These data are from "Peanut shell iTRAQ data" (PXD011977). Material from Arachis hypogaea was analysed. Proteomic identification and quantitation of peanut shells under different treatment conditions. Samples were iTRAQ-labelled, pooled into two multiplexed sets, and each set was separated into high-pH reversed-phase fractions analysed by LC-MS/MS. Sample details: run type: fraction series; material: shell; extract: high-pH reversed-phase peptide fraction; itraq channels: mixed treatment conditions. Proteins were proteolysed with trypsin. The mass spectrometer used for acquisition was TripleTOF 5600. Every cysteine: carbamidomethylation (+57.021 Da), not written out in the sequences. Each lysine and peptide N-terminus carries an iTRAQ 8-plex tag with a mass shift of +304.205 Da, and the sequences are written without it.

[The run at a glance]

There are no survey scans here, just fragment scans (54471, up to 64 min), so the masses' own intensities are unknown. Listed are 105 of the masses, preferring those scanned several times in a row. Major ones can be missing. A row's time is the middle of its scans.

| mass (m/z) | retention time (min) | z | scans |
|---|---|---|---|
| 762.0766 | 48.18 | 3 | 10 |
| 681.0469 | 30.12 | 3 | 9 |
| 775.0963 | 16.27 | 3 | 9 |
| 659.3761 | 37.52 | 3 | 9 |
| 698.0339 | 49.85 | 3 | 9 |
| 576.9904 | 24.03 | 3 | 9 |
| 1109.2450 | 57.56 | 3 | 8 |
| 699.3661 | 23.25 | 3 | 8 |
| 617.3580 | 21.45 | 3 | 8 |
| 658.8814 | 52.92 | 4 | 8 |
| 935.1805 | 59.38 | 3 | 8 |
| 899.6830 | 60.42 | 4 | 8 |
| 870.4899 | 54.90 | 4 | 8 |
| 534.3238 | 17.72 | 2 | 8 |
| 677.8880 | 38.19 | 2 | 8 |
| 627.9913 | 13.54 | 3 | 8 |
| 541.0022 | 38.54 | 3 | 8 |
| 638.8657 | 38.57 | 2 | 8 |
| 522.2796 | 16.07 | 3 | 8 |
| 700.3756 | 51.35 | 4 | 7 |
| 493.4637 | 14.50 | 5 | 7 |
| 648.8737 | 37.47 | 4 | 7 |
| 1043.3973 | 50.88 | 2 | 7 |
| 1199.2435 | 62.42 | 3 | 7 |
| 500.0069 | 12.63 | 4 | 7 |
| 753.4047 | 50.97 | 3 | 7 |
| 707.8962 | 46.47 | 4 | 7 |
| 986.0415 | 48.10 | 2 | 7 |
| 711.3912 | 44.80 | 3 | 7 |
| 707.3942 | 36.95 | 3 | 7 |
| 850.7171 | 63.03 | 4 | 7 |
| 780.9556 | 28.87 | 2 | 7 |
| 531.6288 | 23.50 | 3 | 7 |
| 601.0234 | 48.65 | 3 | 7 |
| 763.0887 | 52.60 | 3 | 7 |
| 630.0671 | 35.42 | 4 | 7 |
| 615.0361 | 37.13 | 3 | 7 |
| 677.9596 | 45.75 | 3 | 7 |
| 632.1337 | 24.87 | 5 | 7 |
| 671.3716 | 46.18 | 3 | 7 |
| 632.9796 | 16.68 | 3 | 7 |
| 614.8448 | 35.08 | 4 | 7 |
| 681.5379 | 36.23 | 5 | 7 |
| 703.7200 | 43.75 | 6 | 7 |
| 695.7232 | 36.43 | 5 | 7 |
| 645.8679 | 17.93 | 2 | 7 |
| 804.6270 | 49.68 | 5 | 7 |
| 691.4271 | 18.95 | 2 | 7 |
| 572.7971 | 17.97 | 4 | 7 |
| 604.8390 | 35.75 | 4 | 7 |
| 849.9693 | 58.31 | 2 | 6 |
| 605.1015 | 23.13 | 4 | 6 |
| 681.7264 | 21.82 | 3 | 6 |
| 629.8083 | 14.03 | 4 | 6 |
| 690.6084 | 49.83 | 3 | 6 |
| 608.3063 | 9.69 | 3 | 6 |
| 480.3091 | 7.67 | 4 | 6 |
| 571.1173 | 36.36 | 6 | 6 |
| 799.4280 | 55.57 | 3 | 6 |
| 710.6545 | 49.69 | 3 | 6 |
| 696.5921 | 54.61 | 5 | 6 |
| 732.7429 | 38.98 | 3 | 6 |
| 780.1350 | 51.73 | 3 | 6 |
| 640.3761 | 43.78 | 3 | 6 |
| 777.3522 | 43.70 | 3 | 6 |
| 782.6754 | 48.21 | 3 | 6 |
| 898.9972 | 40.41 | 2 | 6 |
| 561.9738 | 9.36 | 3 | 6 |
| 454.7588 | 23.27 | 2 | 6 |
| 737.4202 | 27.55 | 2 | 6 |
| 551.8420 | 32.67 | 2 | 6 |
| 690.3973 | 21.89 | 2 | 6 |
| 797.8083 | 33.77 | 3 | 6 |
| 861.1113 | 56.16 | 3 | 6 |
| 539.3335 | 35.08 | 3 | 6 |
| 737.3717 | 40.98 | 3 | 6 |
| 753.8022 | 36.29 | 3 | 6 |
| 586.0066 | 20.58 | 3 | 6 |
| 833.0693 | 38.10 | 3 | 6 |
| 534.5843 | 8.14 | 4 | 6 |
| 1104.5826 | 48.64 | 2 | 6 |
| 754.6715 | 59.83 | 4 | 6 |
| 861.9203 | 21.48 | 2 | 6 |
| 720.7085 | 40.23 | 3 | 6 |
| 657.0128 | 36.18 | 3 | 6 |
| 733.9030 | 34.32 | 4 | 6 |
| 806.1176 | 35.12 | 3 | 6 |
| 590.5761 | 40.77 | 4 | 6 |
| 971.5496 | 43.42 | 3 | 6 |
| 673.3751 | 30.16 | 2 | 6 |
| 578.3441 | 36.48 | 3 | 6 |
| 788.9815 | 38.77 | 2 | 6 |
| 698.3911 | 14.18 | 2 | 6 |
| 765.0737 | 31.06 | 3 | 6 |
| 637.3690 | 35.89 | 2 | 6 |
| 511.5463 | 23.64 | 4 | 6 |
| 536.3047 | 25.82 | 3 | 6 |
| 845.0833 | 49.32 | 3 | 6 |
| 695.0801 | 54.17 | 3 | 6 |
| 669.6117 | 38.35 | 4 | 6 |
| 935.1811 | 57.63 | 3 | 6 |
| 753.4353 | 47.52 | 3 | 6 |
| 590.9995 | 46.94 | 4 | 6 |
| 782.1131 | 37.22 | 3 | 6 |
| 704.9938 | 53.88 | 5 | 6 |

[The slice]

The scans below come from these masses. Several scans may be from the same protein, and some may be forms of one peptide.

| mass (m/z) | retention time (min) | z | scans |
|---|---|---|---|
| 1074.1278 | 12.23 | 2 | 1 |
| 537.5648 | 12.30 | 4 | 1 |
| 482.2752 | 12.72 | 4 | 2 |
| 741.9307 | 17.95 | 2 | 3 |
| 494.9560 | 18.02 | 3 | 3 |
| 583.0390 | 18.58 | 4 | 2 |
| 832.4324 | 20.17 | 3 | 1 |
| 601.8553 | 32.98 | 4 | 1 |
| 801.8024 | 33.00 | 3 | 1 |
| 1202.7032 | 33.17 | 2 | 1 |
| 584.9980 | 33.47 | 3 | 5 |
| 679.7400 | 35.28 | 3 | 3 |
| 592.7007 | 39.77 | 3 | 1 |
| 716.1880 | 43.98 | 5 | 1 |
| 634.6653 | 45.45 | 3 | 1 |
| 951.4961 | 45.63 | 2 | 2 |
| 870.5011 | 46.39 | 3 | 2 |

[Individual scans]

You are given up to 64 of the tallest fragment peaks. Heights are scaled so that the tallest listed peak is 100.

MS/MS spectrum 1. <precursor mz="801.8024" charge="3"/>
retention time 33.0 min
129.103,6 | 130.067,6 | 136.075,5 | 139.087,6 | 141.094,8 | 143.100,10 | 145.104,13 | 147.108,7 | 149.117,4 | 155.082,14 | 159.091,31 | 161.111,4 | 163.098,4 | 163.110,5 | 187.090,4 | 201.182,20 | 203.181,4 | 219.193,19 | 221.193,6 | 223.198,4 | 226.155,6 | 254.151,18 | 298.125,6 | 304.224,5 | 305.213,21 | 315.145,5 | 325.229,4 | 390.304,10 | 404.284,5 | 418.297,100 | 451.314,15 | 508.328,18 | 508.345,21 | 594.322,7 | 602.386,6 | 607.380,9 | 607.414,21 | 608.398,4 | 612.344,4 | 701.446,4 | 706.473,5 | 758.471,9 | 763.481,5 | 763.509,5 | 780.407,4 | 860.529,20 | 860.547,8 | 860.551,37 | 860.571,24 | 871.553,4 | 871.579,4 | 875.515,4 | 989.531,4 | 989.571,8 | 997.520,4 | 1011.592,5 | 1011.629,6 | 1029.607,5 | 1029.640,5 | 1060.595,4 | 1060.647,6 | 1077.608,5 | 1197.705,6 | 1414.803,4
Best match: IPSVGLGTWQAEPGVVGK
Certainty: 99%
Protein: NADP-dependent oxidoreductase domain-containing protein (Ahy_B02g060783, A0A445AJH5)
Ion assignments: b1 (418.297) | y6 (860.551) | imm W (159.091) | tag ion (305.213) | y2 (508.345) | y3 (607.414) | int(PGV) (254.151) | y1 (451.314) | int(PG) (155.082) | a1 (390.304) | b5 (758.471) | y8 (1060.647) | b9-H2O (1197.705) | b8-H2O (1011.629) | b3 (602.386) | b8 (1029.640) | y5 (763.509) | int(WQ) (315.145) | y4 (706.473) | b4 (701.446) | b6 (871.553) | b11 (1414.803)

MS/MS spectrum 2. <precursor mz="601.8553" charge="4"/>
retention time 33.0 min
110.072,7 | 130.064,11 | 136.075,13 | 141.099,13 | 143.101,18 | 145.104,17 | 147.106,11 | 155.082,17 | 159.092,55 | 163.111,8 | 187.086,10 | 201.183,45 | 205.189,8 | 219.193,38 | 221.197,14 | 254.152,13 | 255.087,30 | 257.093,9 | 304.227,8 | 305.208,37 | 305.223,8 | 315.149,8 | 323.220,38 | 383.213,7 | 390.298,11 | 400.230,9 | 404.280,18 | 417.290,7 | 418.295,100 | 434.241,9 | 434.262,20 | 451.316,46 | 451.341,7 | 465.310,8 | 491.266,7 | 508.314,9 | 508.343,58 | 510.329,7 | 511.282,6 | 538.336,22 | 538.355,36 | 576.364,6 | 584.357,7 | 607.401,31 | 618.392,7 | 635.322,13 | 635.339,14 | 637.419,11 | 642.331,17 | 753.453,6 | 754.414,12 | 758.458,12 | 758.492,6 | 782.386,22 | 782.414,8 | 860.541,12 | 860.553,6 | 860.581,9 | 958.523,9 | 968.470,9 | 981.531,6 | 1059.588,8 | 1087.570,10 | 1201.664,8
Best match: IPSVGLGTWQAEPGVVGK with an M+1 precursor
Certainty: 75%
Protein: NADP-dependent oxidoreductase domain-containing protein (Ahy_B02g060783, A0A445AJH5), if the peptide is right
Ion assignments: b1 (418.295) | y2 (508.343) | imm W (159.092) | y1 (451.316) | tag ion (305.208) | y3 (607.401) | b5 (758.458) | a1 (390.298) | int(PSVGLG) (511.282) | y6 (860.553)

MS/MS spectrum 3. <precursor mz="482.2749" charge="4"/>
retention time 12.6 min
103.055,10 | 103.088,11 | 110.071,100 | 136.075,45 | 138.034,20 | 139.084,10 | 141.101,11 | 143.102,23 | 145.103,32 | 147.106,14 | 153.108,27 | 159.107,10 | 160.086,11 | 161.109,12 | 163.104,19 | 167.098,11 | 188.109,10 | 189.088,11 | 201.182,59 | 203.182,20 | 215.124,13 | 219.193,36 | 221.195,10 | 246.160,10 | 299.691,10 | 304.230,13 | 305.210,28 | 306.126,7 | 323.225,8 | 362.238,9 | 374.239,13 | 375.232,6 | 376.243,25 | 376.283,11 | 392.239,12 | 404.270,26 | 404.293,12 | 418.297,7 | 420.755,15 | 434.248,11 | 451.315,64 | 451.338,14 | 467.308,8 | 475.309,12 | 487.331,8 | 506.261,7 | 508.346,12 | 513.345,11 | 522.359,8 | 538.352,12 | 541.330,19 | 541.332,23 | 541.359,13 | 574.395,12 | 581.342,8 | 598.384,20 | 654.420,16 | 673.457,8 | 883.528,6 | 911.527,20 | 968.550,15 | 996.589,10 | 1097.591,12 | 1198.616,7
Best match: VHIEGAGETEFK with an M+1 precursor
Certainty: 99%
Protein: Stromal processing peptidase, chloroplastic (Ahy_B05g078707, A0A444Z7U2)
Ion assignments: imm H (110.071) | y1 (451.315) | tag ion (305.210) | b2 (541.332) | y2 (598.384) | b6 (911.527) | b3 (654.420) | b5(2+) (420.755) | b7 (968.550) | b8 (1097.591) | b4(2+) (392.239) | a2 (513.345) | a1 (376.283) | b9 (1198.616) | a6 (883.528)

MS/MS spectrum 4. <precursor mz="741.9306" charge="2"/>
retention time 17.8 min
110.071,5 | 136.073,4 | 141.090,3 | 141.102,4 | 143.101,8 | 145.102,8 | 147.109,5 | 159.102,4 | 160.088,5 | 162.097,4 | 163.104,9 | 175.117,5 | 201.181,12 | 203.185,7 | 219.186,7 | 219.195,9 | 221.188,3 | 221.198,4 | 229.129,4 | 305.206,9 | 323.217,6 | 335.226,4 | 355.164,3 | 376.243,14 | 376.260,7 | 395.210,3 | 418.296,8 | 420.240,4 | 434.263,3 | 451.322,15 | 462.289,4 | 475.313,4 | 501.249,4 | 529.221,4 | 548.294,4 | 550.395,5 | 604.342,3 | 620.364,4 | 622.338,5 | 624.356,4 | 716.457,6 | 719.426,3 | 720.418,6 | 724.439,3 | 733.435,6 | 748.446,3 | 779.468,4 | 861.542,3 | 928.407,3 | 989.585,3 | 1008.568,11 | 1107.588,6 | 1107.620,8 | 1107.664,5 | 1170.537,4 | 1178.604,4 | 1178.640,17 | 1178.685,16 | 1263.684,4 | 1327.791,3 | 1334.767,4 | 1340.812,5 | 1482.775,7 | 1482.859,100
Best match: AVTTAIQVGYR
Certainty: 90%
Protein: NADP-dependent oxidoreductase domain-containing protein (Ahy_B02g060783, A0A445AJH5)
Ion assignments: p (1482.859) | b1 (376.243) | y10 (1107.620) | y5 (622.338) | y1 (175.117) | imm Y (136.073) | b2 (475.313) | b6 (861.542) | b5 (748.446) | y3 (395.210) | b7 (989.585)

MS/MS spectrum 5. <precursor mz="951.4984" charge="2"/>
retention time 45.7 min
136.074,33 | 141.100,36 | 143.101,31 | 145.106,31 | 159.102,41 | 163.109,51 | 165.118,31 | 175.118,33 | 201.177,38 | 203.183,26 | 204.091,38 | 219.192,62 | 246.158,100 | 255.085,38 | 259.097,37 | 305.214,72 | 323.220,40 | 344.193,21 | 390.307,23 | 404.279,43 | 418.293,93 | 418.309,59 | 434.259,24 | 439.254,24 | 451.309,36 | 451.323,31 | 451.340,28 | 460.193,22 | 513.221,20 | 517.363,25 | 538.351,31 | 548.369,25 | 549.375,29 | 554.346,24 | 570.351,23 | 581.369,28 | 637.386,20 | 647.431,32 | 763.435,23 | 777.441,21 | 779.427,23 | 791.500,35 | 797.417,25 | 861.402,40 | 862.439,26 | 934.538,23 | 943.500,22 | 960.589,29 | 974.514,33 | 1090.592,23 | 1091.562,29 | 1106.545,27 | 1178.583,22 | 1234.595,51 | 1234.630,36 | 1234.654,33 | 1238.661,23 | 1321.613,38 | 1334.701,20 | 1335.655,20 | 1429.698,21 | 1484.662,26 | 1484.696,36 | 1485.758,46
Best match: IYSEMIGNVMVDAR
Certainty: 90%
Protein: a variant or close relative of Phosphofructokinase domain-containing protein (Ahy_B01g056073, A0A445AXV1)
Ion assignments: y2 (246.158) | b1 (418.293) | tag ion (305.214) | y11 (1234.595) | y12 (1321.613) | y13 (1484.696) | imm Y (136.074) | y1 (175.118) | y9 (974.514) | b2 (581.369) | b4-H2O (779.427) | a1 (390.307)

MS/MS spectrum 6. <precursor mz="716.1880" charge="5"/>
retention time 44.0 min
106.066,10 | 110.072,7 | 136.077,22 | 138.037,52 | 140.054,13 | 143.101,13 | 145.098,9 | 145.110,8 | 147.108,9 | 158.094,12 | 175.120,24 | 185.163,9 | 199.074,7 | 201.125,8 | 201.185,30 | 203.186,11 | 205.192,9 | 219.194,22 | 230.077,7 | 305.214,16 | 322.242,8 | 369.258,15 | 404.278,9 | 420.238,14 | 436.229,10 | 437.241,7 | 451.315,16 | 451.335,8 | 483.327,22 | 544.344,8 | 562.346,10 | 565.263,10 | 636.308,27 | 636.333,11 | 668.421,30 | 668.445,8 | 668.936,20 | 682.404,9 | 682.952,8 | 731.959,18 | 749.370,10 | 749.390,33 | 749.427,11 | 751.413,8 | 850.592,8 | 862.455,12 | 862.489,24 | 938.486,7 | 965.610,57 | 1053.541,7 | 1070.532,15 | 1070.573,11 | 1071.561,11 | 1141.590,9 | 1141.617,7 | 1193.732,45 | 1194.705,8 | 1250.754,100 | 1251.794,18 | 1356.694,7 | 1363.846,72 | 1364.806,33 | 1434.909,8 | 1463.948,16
Best match: KLDLDGLVVIGGDDSNTNACLLAEYFR
Certainty: 80%
Protein: Phosphofructokinase domain-containing protein (Ahy_B01g056073, A0A445AXV1), if the peptide is right
Ion assignments: b6 (1250.754) | b7 (1363.846) | b3 (965.610) | b5 (1193.732) | y1 (175.120) | imm Y (136.077) | b8(2+) (731.959) | tag ion (305.214) | b1(2+) (369.258) | y1-NH3 (158.094) | b2 (850.592) | int(GGD) (230.077)

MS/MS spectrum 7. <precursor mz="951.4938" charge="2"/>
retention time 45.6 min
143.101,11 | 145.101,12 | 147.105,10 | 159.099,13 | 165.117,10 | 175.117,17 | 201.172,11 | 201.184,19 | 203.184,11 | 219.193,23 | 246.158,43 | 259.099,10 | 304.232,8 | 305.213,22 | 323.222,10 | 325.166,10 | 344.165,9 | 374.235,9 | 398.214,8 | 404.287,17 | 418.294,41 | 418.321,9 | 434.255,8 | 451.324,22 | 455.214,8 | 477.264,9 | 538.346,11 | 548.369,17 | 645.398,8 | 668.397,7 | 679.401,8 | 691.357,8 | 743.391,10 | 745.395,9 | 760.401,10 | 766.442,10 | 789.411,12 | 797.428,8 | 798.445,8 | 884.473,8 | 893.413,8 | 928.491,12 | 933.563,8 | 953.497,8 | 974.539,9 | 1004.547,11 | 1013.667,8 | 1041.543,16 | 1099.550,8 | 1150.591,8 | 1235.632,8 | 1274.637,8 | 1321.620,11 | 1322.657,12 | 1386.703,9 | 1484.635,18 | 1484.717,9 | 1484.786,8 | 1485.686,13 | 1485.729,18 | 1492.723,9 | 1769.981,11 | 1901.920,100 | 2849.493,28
Same precursor as scan 5 and at about the same time. The peaks in common include that scan's b1, y1, y2 and y12.
Best match: IYSEMIGNVMVDAR
Certainty: 99%
Protein: a variant or close relative of Phosphofructokinase domain-containing protein (Ahy_B01g056073, A0A445AXV1)
Ion assignments: y2 (246.158) | b1 (418.294) | tag ion (305.213) | y1 (175.117) | b6 (1041.543) | b5 (928.491) | y12 (1321.620) | b4 (797.428) | b3 (668.397)

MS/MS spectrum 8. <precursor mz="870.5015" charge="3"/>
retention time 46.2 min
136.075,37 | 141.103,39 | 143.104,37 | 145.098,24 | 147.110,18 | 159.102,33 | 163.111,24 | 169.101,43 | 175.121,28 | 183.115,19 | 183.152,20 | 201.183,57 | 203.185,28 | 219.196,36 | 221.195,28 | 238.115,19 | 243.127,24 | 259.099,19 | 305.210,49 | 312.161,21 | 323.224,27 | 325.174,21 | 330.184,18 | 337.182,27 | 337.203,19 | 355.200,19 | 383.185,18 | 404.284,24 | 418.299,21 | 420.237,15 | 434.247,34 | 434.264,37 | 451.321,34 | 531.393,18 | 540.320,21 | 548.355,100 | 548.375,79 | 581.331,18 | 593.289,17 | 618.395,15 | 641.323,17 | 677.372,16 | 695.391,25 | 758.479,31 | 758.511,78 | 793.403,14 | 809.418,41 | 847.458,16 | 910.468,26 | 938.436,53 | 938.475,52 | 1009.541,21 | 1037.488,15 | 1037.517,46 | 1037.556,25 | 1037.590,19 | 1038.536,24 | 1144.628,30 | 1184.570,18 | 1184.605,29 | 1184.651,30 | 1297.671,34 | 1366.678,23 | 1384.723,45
Best match: EFNNEVFLSPAVSIPLPK
Certainty: 99%
Protein: Uncharacterized protein (Ahy_B03g064948, A0A445A0J1)
Ion assignments: y2 (548.375) | y4 (758.511) | b5 (938.436) | b6 (1037.517) | b9 (1384.723) | b4 (809.418) | b1 (434.247) | y1 (451.321) | b8 (1297.671) | b7 (1184.605) | a5 (910.468) | b9-H2O (1366.678) | int(SPAV) (355.200) | b2 (581.331) | b3-H2O (677.372)

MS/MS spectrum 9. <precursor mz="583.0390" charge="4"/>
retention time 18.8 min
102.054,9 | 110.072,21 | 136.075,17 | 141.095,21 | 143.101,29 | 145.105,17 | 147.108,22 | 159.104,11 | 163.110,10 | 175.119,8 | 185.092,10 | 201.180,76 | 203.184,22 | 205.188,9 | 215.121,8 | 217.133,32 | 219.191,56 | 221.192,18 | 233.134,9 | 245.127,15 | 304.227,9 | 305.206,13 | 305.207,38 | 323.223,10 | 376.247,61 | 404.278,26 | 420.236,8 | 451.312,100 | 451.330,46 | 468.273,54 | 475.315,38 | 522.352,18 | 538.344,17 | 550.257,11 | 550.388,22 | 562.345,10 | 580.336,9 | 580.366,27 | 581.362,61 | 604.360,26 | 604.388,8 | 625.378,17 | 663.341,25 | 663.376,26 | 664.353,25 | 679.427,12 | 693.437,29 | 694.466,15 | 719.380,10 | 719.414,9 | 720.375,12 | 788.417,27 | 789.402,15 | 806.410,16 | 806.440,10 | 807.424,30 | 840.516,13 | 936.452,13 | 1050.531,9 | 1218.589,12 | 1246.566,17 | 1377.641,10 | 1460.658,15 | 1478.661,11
Best match: NMDRDYFMTAEEAK
Certainty: 90%
Protein: ATP-dependent Clp protease proteolytic subunit (Ahy_A03g016283, A0A445E2R1)
Ion assignments: y1 (451.312) | y2 (522.352) | b7 (1246.566) | imm Y (136.075) | b9-H2O (1460.658) | b5 (936.452) | b9 (1478.661) | b6(2+) (550.257) | b8 (1377.641) | imm E (102.054)

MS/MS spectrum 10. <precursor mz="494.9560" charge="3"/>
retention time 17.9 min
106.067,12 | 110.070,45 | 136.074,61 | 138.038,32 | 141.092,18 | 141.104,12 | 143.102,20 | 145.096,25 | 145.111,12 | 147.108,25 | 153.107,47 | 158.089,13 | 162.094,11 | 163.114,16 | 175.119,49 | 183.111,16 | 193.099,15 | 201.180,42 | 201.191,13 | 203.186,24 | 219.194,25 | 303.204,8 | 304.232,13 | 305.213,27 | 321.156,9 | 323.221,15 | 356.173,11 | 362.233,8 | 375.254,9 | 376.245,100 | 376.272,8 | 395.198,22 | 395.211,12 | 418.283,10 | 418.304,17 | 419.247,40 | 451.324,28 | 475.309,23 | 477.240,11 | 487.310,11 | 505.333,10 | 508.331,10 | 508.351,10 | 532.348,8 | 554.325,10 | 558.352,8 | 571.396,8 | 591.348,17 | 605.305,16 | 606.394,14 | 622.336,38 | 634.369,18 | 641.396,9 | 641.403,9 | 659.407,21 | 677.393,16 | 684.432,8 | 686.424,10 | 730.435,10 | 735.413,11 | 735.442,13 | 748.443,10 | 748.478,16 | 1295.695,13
The same neutral mass as scan 4, in a different charge state and at about the same time. Shared peaks include that scan's b1, b2, b5, y1 and y5.
Best match: AVTTAIQVGYR
Certainty: 99%
Protein: NADP-dependent oxidoreductase domain-containing protein (Ahy_B02g060783, A0A445AJH5)
Ion assignments: b1 (376.245) | imm Y (136.074) | y1 (175.119) | y5 (622.336) | tag ion (305.213) | b2 (475.309) | y3 (395.198) | b4-H2O (659.407) | y5-NH3 (605.305) | y1-NH3 (158.089) | y7-NH3(2+) (395.211) | y6 (735.413) | y4-NH3 (477.240) | b5 (748.443) | b5-H2O (730.435) | y2-NH3 (321.156) | b3-H2O (558.352)

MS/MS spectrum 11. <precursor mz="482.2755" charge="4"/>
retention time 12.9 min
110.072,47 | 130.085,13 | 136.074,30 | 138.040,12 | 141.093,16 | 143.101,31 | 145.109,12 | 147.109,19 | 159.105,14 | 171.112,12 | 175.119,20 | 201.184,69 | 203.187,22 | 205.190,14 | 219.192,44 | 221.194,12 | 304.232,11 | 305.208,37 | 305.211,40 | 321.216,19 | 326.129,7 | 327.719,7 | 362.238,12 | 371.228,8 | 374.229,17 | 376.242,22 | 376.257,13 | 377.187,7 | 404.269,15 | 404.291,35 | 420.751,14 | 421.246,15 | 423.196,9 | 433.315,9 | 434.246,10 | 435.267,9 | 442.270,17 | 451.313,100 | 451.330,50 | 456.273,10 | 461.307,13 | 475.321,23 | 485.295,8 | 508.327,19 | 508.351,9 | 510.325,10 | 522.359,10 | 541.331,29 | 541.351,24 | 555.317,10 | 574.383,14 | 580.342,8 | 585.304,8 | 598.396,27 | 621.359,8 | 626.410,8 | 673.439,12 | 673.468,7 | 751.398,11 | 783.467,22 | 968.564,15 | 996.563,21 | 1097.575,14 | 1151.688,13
Best match: VHIEGAGETEFK with an M+1 precursor
Certainty: 99%
Protein: Stromal processing peptidase, chloroplastic (Ahy_B05g078707, A0A444Z7U2)
Ion assignments: y1 (451.313) | imm H (110.072) | b1 (404.291) | b2 (541.331) | y2 (598.396) | b4 (783.467) | b7 (968.564) | b5(2+) (420.751) | b8 (1097.575) | b6(2+) (456.273) | b3(2+) (327.719)

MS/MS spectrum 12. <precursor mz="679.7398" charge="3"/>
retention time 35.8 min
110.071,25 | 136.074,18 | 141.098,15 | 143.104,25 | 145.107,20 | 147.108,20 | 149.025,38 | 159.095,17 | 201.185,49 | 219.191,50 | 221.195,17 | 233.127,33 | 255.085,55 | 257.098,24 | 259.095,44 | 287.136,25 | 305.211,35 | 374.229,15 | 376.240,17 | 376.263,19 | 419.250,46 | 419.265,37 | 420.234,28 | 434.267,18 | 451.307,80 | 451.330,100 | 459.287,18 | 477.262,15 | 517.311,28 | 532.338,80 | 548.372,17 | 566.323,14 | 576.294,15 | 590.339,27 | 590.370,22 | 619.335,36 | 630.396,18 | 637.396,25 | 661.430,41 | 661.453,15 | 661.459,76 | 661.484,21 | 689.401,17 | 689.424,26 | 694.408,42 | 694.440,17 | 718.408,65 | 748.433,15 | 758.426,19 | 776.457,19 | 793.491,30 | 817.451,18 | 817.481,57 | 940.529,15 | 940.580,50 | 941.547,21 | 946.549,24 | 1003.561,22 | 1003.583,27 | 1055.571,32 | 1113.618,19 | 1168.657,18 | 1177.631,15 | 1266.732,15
Best match: ENAVVINSIVGWK
Certainty: 80%
Protein: Uncharacterized protein (Ahy_B05g076064, A0A444Z2V2), if the peptide is right
Ion assignments: b4 (718.408) | b5 (817.481) | y3 (694.408) | b3 (619.335) | tag ion (305.211) | y4 (793.491) | y2 (637.396) | y4-NH3 (776.457) | b8-H2O (1113.618) | imm W (159.095)

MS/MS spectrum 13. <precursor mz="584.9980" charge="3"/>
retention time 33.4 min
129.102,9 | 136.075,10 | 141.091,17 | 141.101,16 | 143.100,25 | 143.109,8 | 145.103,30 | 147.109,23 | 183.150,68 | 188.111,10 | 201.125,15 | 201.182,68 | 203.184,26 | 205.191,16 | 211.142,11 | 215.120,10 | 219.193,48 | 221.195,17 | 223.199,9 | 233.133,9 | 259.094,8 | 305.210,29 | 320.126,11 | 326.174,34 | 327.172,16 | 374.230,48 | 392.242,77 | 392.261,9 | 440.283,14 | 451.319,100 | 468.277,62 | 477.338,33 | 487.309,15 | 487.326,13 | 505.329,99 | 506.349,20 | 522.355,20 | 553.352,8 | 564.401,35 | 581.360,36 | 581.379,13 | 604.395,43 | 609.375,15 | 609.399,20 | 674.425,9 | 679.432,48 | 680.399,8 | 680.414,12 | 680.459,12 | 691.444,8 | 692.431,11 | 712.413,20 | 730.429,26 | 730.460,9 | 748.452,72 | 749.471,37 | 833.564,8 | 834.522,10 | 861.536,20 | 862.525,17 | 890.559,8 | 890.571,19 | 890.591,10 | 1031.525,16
Best match: YLMFGDISAK
Certainty: 99%
Protein: Aldehyde dehydrogenase domain-containing protein (Ahy_B01g056972, A0A445B037)
Ion assignments: y1 (451.319) | y2-NH3 (505.329) | b1 (468.277) | b2 (581.360) | y3 (609.399) | y2 (522.355) | b3 (712.413) | b6 (1031.525) | a1 (440.283) | int(FGD) (320.126) | imm Y (136.075)
Apparently also in the isolation window: SLVSGLPIDLK (3+, m/z 584.04): y2 (564.401) | b3 (604.395) | y3 (679.432) | b5 (748.452) | b6 (861.536)

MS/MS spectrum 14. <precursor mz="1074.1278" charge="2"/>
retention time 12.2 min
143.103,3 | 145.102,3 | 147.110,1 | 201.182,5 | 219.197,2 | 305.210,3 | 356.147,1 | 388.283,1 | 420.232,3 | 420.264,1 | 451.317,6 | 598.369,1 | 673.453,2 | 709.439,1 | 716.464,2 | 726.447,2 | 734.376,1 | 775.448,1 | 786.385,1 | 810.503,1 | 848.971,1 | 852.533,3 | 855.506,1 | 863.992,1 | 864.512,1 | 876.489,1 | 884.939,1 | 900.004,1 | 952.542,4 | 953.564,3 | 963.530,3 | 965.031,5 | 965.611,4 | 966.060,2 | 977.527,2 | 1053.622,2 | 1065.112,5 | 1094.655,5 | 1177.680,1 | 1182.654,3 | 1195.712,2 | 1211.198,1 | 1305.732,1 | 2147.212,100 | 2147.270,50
Best match: DKIETPEQFK
Certainty: 99%
Protein: Phosphofructokinase domain-containing protein (Ahy_B01g056073, A0A445AXV1)
Ion assignments: y1 (451.317) | b4 (1094.655) | p-H2O(2+) (1065.112) | b3 (965.611) | y5 (952.542) | b2 (852.533) | tag ion (305.210) | y7 (1182.654) | b1 (420.232) | b5 (1195.712) | y3 (726.447) | b5(2+) (598.369) | y9(2+) (864.512) | b8(2+) (775.448) | y9-H2O(2+) (855.506) | b9(2+) (848.971)

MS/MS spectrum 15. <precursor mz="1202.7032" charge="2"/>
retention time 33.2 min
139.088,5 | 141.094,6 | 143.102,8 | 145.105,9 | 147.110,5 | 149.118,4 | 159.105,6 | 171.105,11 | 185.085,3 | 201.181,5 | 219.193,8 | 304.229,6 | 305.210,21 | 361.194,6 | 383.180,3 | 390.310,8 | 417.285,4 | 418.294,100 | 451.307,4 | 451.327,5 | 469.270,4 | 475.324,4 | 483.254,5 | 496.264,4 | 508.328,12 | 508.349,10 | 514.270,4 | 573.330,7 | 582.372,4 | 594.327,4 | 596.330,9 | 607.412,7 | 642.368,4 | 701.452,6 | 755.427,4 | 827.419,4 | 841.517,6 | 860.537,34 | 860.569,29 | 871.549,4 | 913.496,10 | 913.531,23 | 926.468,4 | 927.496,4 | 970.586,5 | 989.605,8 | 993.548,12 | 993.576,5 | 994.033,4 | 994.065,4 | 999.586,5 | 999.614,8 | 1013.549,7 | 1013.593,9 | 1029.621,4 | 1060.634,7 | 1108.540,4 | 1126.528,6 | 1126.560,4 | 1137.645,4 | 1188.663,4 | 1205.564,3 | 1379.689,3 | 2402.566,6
Best match: IPSVGLGTWQAEPGVVGK with an M+1 precursor
Certainty: 98%
Protein: NADP-dependent oxidoreductase domain-containing protein (Ahy_B02g060783, A0A445AJH5)
Ion assignments: b1 (418.294) | y6 (860.537) | tag ion (305.210) | y17(2+) (993.548) | y2 (508.349) | y7 (989.605) | y8 (1060.634) | y3 (607.412) | b4 (701.452) | b6 (871.549) | b8 (1029.621)

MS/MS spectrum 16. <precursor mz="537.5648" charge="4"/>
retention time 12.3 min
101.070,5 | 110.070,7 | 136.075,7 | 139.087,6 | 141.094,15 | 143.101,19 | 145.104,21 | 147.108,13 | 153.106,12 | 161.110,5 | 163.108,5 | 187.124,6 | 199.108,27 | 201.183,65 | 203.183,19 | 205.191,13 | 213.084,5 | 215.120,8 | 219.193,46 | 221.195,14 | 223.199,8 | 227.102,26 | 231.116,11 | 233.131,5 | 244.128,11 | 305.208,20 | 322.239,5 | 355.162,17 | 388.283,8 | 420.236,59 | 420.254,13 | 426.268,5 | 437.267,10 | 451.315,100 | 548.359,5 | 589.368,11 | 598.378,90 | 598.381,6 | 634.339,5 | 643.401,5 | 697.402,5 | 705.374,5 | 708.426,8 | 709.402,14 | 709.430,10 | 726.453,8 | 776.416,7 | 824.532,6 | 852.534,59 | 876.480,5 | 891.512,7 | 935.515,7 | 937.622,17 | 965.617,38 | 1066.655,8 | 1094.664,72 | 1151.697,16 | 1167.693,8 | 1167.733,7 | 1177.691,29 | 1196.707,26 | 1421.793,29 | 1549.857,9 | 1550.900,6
Same neutral mass as scan 14, at another charge and at about the same time. The peaks in common include that scan's b1, b2, b3, b4 and y1.
Best match: DKIETPEQFK
Certainty: 99%
Protein: Phosphofructokinase domain-containing protein (Ahy_B01g056073, A0A445AXV1)
Ion assignments: y1 (451.315) | b4 (1094.664) | b1 (420.236) | b2 (852.534) | b3 (965.617) | b5-H2O (1177.691) | b7 (1421.793) | tag ion (305.208) | a3 (937.622) | b8 (1549.857) | y3-H2O (708.426) | y5-NH3 (935.515) | a2 (824.532) | y2 (598.381) | imm Q (101.070)

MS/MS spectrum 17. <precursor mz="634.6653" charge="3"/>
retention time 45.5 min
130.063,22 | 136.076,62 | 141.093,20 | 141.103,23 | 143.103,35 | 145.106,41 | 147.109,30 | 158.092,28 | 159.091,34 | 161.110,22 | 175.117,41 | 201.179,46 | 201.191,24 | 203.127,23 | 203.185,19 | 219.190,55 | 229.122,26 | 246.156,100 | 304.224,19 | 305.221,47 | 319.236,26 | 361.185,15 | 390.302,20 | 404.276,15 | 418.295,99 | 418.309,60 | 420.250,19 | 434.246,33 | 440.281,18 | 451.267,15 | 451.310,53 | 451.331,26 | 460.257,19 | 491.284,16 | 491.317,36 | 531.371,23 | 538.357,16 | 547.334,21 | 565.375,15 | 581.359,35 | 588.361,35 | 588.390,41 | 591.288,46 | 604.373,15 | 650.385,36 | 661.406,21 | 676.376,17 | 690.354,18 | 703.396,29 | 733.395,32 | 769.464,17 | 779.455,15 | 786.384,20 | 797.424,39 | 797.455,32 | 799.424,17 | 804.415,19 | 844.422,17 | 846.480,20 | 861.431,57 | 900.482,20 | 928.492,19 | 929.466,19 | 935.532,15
Same neutral mass as scan 7, at another charge and at about the same time. The peaks in common include that scan's b1, b4, b5, y1 and y2.
Best match: IYSEMIGNVMVDAR
Certainty: 99%
Protein: a variant or close relative of Phosphofructokinase domain-containing protein (Ahy_B01g056073, A0A445AXV1)
Ion assignments: y2 (246.156) | b1 (418.295) | imm Y (136.076) | y8 (861.431) | y5 (591.288) | y1 (175.117) | b4 (797.424) | b3-H2O (650.385) | b2 (581.359) | y1-NH3 (158.092) | a5 (900.482) | a1 (390.302) | y7-H2O (786.384) | y4 (460.257) | b5 (928.492) | y7 (804.415) | y6 (690.354) | y3 (361.185)

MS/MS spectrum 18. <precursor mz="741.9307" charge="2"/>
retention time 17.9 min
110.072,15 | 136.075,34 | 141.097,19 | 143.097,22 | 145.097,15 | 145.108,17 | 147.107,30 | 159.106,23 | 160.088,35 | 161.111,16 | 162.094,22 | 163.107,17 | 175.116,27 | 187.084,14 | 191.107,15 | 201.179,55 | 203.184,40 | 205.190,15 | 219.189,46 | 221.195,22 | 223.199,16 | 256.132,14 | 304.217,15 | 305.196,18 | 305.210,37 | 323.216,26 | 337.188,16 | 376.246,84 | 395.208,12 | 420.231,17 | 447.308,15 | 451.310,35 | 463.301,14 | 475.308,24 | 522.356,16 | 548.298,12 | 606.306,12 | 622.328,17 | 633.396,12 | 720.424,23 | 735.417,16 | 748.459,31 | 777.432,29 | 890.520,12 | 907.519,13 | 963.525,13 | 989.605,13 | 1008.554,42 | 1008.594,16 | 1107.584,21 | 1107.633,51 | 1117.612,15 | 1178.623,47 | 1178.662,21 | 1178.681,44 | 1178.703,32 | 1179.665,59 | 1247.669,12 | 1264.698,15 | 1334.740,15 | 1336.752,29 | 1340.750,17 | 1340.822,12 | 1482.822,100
The same precursor as scan 4 and at about the same time. Recurring here: that scan's b1, b5, b7, y1, y3, y5 and y10.
Best match: AVTTAIQVGYR
Certainty: 99%
Protein: NADP-dependent oxidoreductase domain-containing protein (Ahy_B02g060783, A0A445AJH5)
Ion assignments: b1 (376.246) | y10 (1107.633) | y9 (1008.554) | imm Y (136.075) | b5 (748.459) | y1 (175.116) | y5 (622.328) | y6 (735.417) | b7 (989.605) | y8 (907.519) | y3 (395.208)

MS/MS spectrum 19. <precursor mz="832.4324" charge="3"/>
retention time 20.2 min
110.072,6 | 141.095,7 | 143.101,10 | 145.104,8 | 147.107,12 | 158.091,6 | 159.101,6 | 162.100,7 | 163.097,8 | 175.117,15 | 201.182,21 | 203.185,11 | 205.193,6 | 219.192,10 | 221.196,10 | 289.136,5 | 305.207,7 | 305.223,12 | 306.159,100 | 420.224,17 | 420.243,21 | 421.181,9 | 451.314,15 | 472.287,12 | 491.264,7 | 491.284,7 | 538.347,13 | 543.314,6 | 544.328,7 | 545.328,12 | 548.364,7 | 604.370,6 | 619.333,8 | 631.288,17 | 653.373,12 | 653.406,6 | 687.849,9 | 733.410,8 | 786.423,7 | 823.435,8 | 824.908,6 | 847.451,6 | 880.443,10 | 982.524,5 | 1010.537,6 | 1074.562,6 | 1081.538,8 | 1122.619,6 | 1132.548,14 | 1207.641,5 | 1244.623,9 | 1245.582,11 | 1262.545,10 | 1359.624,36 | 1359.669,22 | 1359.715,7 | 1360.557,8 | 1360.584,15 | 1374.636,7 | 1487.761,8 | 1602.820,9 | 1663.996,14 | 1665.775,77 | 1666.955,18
Best match: ADQFNHDEIIDQLNSK
Certainty: 90%
Protein: Protein CROWDED NUCLEI (Ahy_A01g003313, A0A445ESX2)
Ion assignments: b8(2+) (631.288) | y1 (451.314) | b7 (1132.548) | y2 (538.347) | b5 (880.443) | b10 (1487.761) | b3 (619.333) | b9 (1374.636) | b2 (491.284) | imm H (110.072)

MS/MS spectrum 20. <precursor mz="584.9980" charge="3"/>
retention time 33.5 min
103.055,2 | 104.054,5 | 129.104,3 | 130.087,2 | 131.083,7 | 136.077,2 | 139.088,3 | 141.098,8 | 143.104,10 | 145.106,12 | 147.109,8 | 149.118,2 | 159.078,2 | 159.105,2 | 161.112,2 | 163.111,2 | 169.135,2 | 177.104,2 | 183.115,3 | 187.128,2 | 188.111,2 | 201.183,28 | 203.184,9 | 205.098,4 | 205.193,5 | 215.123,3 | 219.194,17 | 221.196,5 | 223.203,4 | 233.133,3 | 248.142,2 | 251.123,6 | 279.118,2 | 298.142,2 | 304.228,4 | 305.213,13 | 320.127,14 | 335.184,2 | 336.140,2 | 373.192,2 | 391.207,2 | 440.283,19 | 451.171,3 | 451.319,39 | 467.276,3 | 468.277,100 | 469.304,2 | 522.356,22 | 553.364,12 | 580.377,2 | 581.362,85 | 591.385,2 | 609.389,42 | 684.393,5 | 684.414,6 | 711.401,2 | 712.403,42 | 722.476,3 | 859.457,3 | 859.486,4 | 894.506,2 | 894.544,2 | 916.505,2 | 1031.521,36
Same precursor as scan 13 and at about the same time. The peaks in common include scan 13's b1, b2, b3, b6, y1, y2 and y3.
Best match: YLMFGDISAK
Certainty: 99%
Protein: Aldehyde dehydrogenase domain-containing protein (Ahy_B01g056972, A0A445B037)
Ion assignments: b1 (468.277) | b2 (581.362) | b3 (712.403) | y3 (609.389) | y1 (451.319) | b6 (1031.521) | y2 (522.356) | a1 (440.283) | int(FGD) (320.127) | tag ion (305.213) | a2 (553.364) | int(SA-CO) (131.083) | a3 (684.414) | int(MF-CO) (251.123) | imm M (104.054) | int(FG) (205.098) | y4 (722.476) | int(SA) (159.078) | int(FG-CO) (177.104) | int(MF) (279.118) | imm Y (136.077) | int(MFG) (336.140)

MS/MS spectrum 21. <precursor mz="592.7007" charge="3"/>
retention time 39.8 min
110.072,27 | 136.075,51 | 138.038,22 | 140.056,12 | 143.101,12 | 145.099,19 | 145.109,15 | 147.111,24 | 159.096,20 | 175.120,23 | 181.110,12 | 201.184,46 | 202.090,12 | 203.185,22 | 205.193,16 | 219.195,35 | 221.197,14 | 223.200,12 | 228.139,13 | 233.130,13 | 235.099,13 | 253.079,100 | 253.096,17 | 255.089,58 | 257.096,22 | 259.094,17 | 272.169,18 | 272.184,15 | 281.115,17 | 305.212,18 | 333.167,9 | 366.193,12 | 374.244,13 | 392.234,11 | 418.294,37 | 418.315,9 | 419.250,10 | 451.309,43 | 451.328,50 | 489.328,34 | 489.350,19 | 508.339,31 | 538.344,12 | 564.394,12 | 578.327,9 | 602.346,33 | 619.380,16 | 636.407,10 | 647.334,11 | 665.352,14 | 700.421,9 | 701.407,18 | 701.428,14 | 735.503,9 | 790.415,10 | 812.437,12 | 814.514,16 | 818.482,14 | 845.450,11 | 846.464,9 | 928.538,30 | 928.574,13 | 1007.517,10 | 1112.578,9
Best match: PAEVLNLVQGK
Certainty: 45%
Protein: Aldehyde dehydrogenase domain-containing protein (Ahy_B01g056972, A0A445B037), if the peptide is right
Ion assignments: b3 (602.346) | y2 (508.339) | b6 (928.538) | b4 (701.407) | tag ion (305.212) | y3-NH3 (619.380) | y7(2+) (538.344) | y3 (636.407)

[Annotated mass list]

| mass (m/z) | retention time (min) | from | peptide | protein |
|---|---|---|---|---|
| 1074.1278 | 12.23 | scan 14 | DKIETPEQFK | Phosphofructokinase domain-containing protein (A0A445AXV1) |
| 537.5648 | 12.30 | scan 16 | DKIETPEQFK | Phosphofructokinase domain-containing protein (A0A445AXV1) |
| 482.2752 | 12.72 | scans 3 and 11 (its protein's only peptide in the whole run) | VHIEGAGETEFK with an M+1 precursor | Stromal processing peptidase, chloroplastic (A0A444Z7U2) (rests on one peptide) |
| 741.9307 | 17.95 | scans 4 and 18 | AVTTAIQVGYR | NADP-dependent oxidoreductase domain-containing protein (A0A445AJH5) |
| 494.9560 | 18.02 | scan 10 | AVTTAIQVGYR | NADP-dependent oxidoreductase domain-containing protein (A0A445AJH5) |
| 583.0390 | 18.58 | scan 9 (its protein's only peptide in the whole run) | NMDRDYFMTAEEAK | ATP-dependent Clp protease proteolytic subunit (A0A445E2R1) (rests on one peptide) |
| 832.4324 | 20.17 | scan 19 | ADQFNHDEIIDQLNSK | Protein CROWDED NUCLEI (A0A445ESX2) |
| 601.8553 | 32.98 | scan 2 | IPSVGLGTWQAEPGVVGK with an M+1 precursor (uncertain) | NADP-dependent oxidoreductase domain-containing protein (A0A445AJH5), if the peptide is right |
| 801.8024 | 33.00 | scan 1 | IPSVGLGTWQAEPGVVGK | NADP-dependent oxidoreductase domain-containing protein (A0A445AJH5) |
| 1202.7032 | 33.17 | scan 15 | IPSVGLGTWQAEPGVVGK with an M+1 precursor | NADP-dependent oxidoreductase domain-containing protein (A0A445AJH5) |
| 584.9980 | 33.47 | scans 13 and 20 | YLMFGDISAK | Aldehyde dehydrogenase domain-containing protein (A0A445B037) |
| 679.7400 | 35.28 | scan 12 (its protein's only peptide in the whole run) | ENAVVINSIVGWK (uncertain) | Uncharacterized protein (A0A444Z2V2), if the peptide is right (rests on one peptide) |
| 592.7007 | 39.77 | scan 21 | PAEVLNLVQGK (only a guess) | Aldehyde dehydrogenase domain-containing protein (A0A445B037), if the peptide is right |
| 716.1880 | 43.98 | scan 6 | KLDLDGLVVIGGDDSNTNACLLAEYFR (uncertain) | Phosphofructokinase domain-containing protein (A0A445AXV1), if the peptide is right |
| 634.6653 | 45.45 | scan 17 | IYSEMIGNVMVDAR | a variant or close relative of Phosphofructokinase domain-containing protein (A0A445AXV1) |
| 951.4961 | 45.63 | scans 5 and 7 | IYSEMIGNVMVDAR | a variant or close relative of Phosphofructokinase domain-containing protein (A0A445AXV1) |
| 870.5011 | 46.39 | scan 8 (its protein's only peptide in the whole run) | EFNNEVFLSPAVSIPLPK | Uncharacterized protein (A0A445A0J1) (rests on one peptide) |

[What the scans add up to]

- Scans 1, 4, 10, 15 and 18: 2 peptides of NADP-dependent oxidoreductase domain-containing protein (Ahy_B02g060783, A0A445AJH5). These scans cover residues 45-73 of its 342 residues. Scan 2 may belong here too.
- Scans 5, 7, 14, 16 and 17: 2 peptides of Phosphofructokinase domain-containing protein (Ahy_B01g056073, A0A445AXV1) or of its close relatives. Scan 6 may belong here too.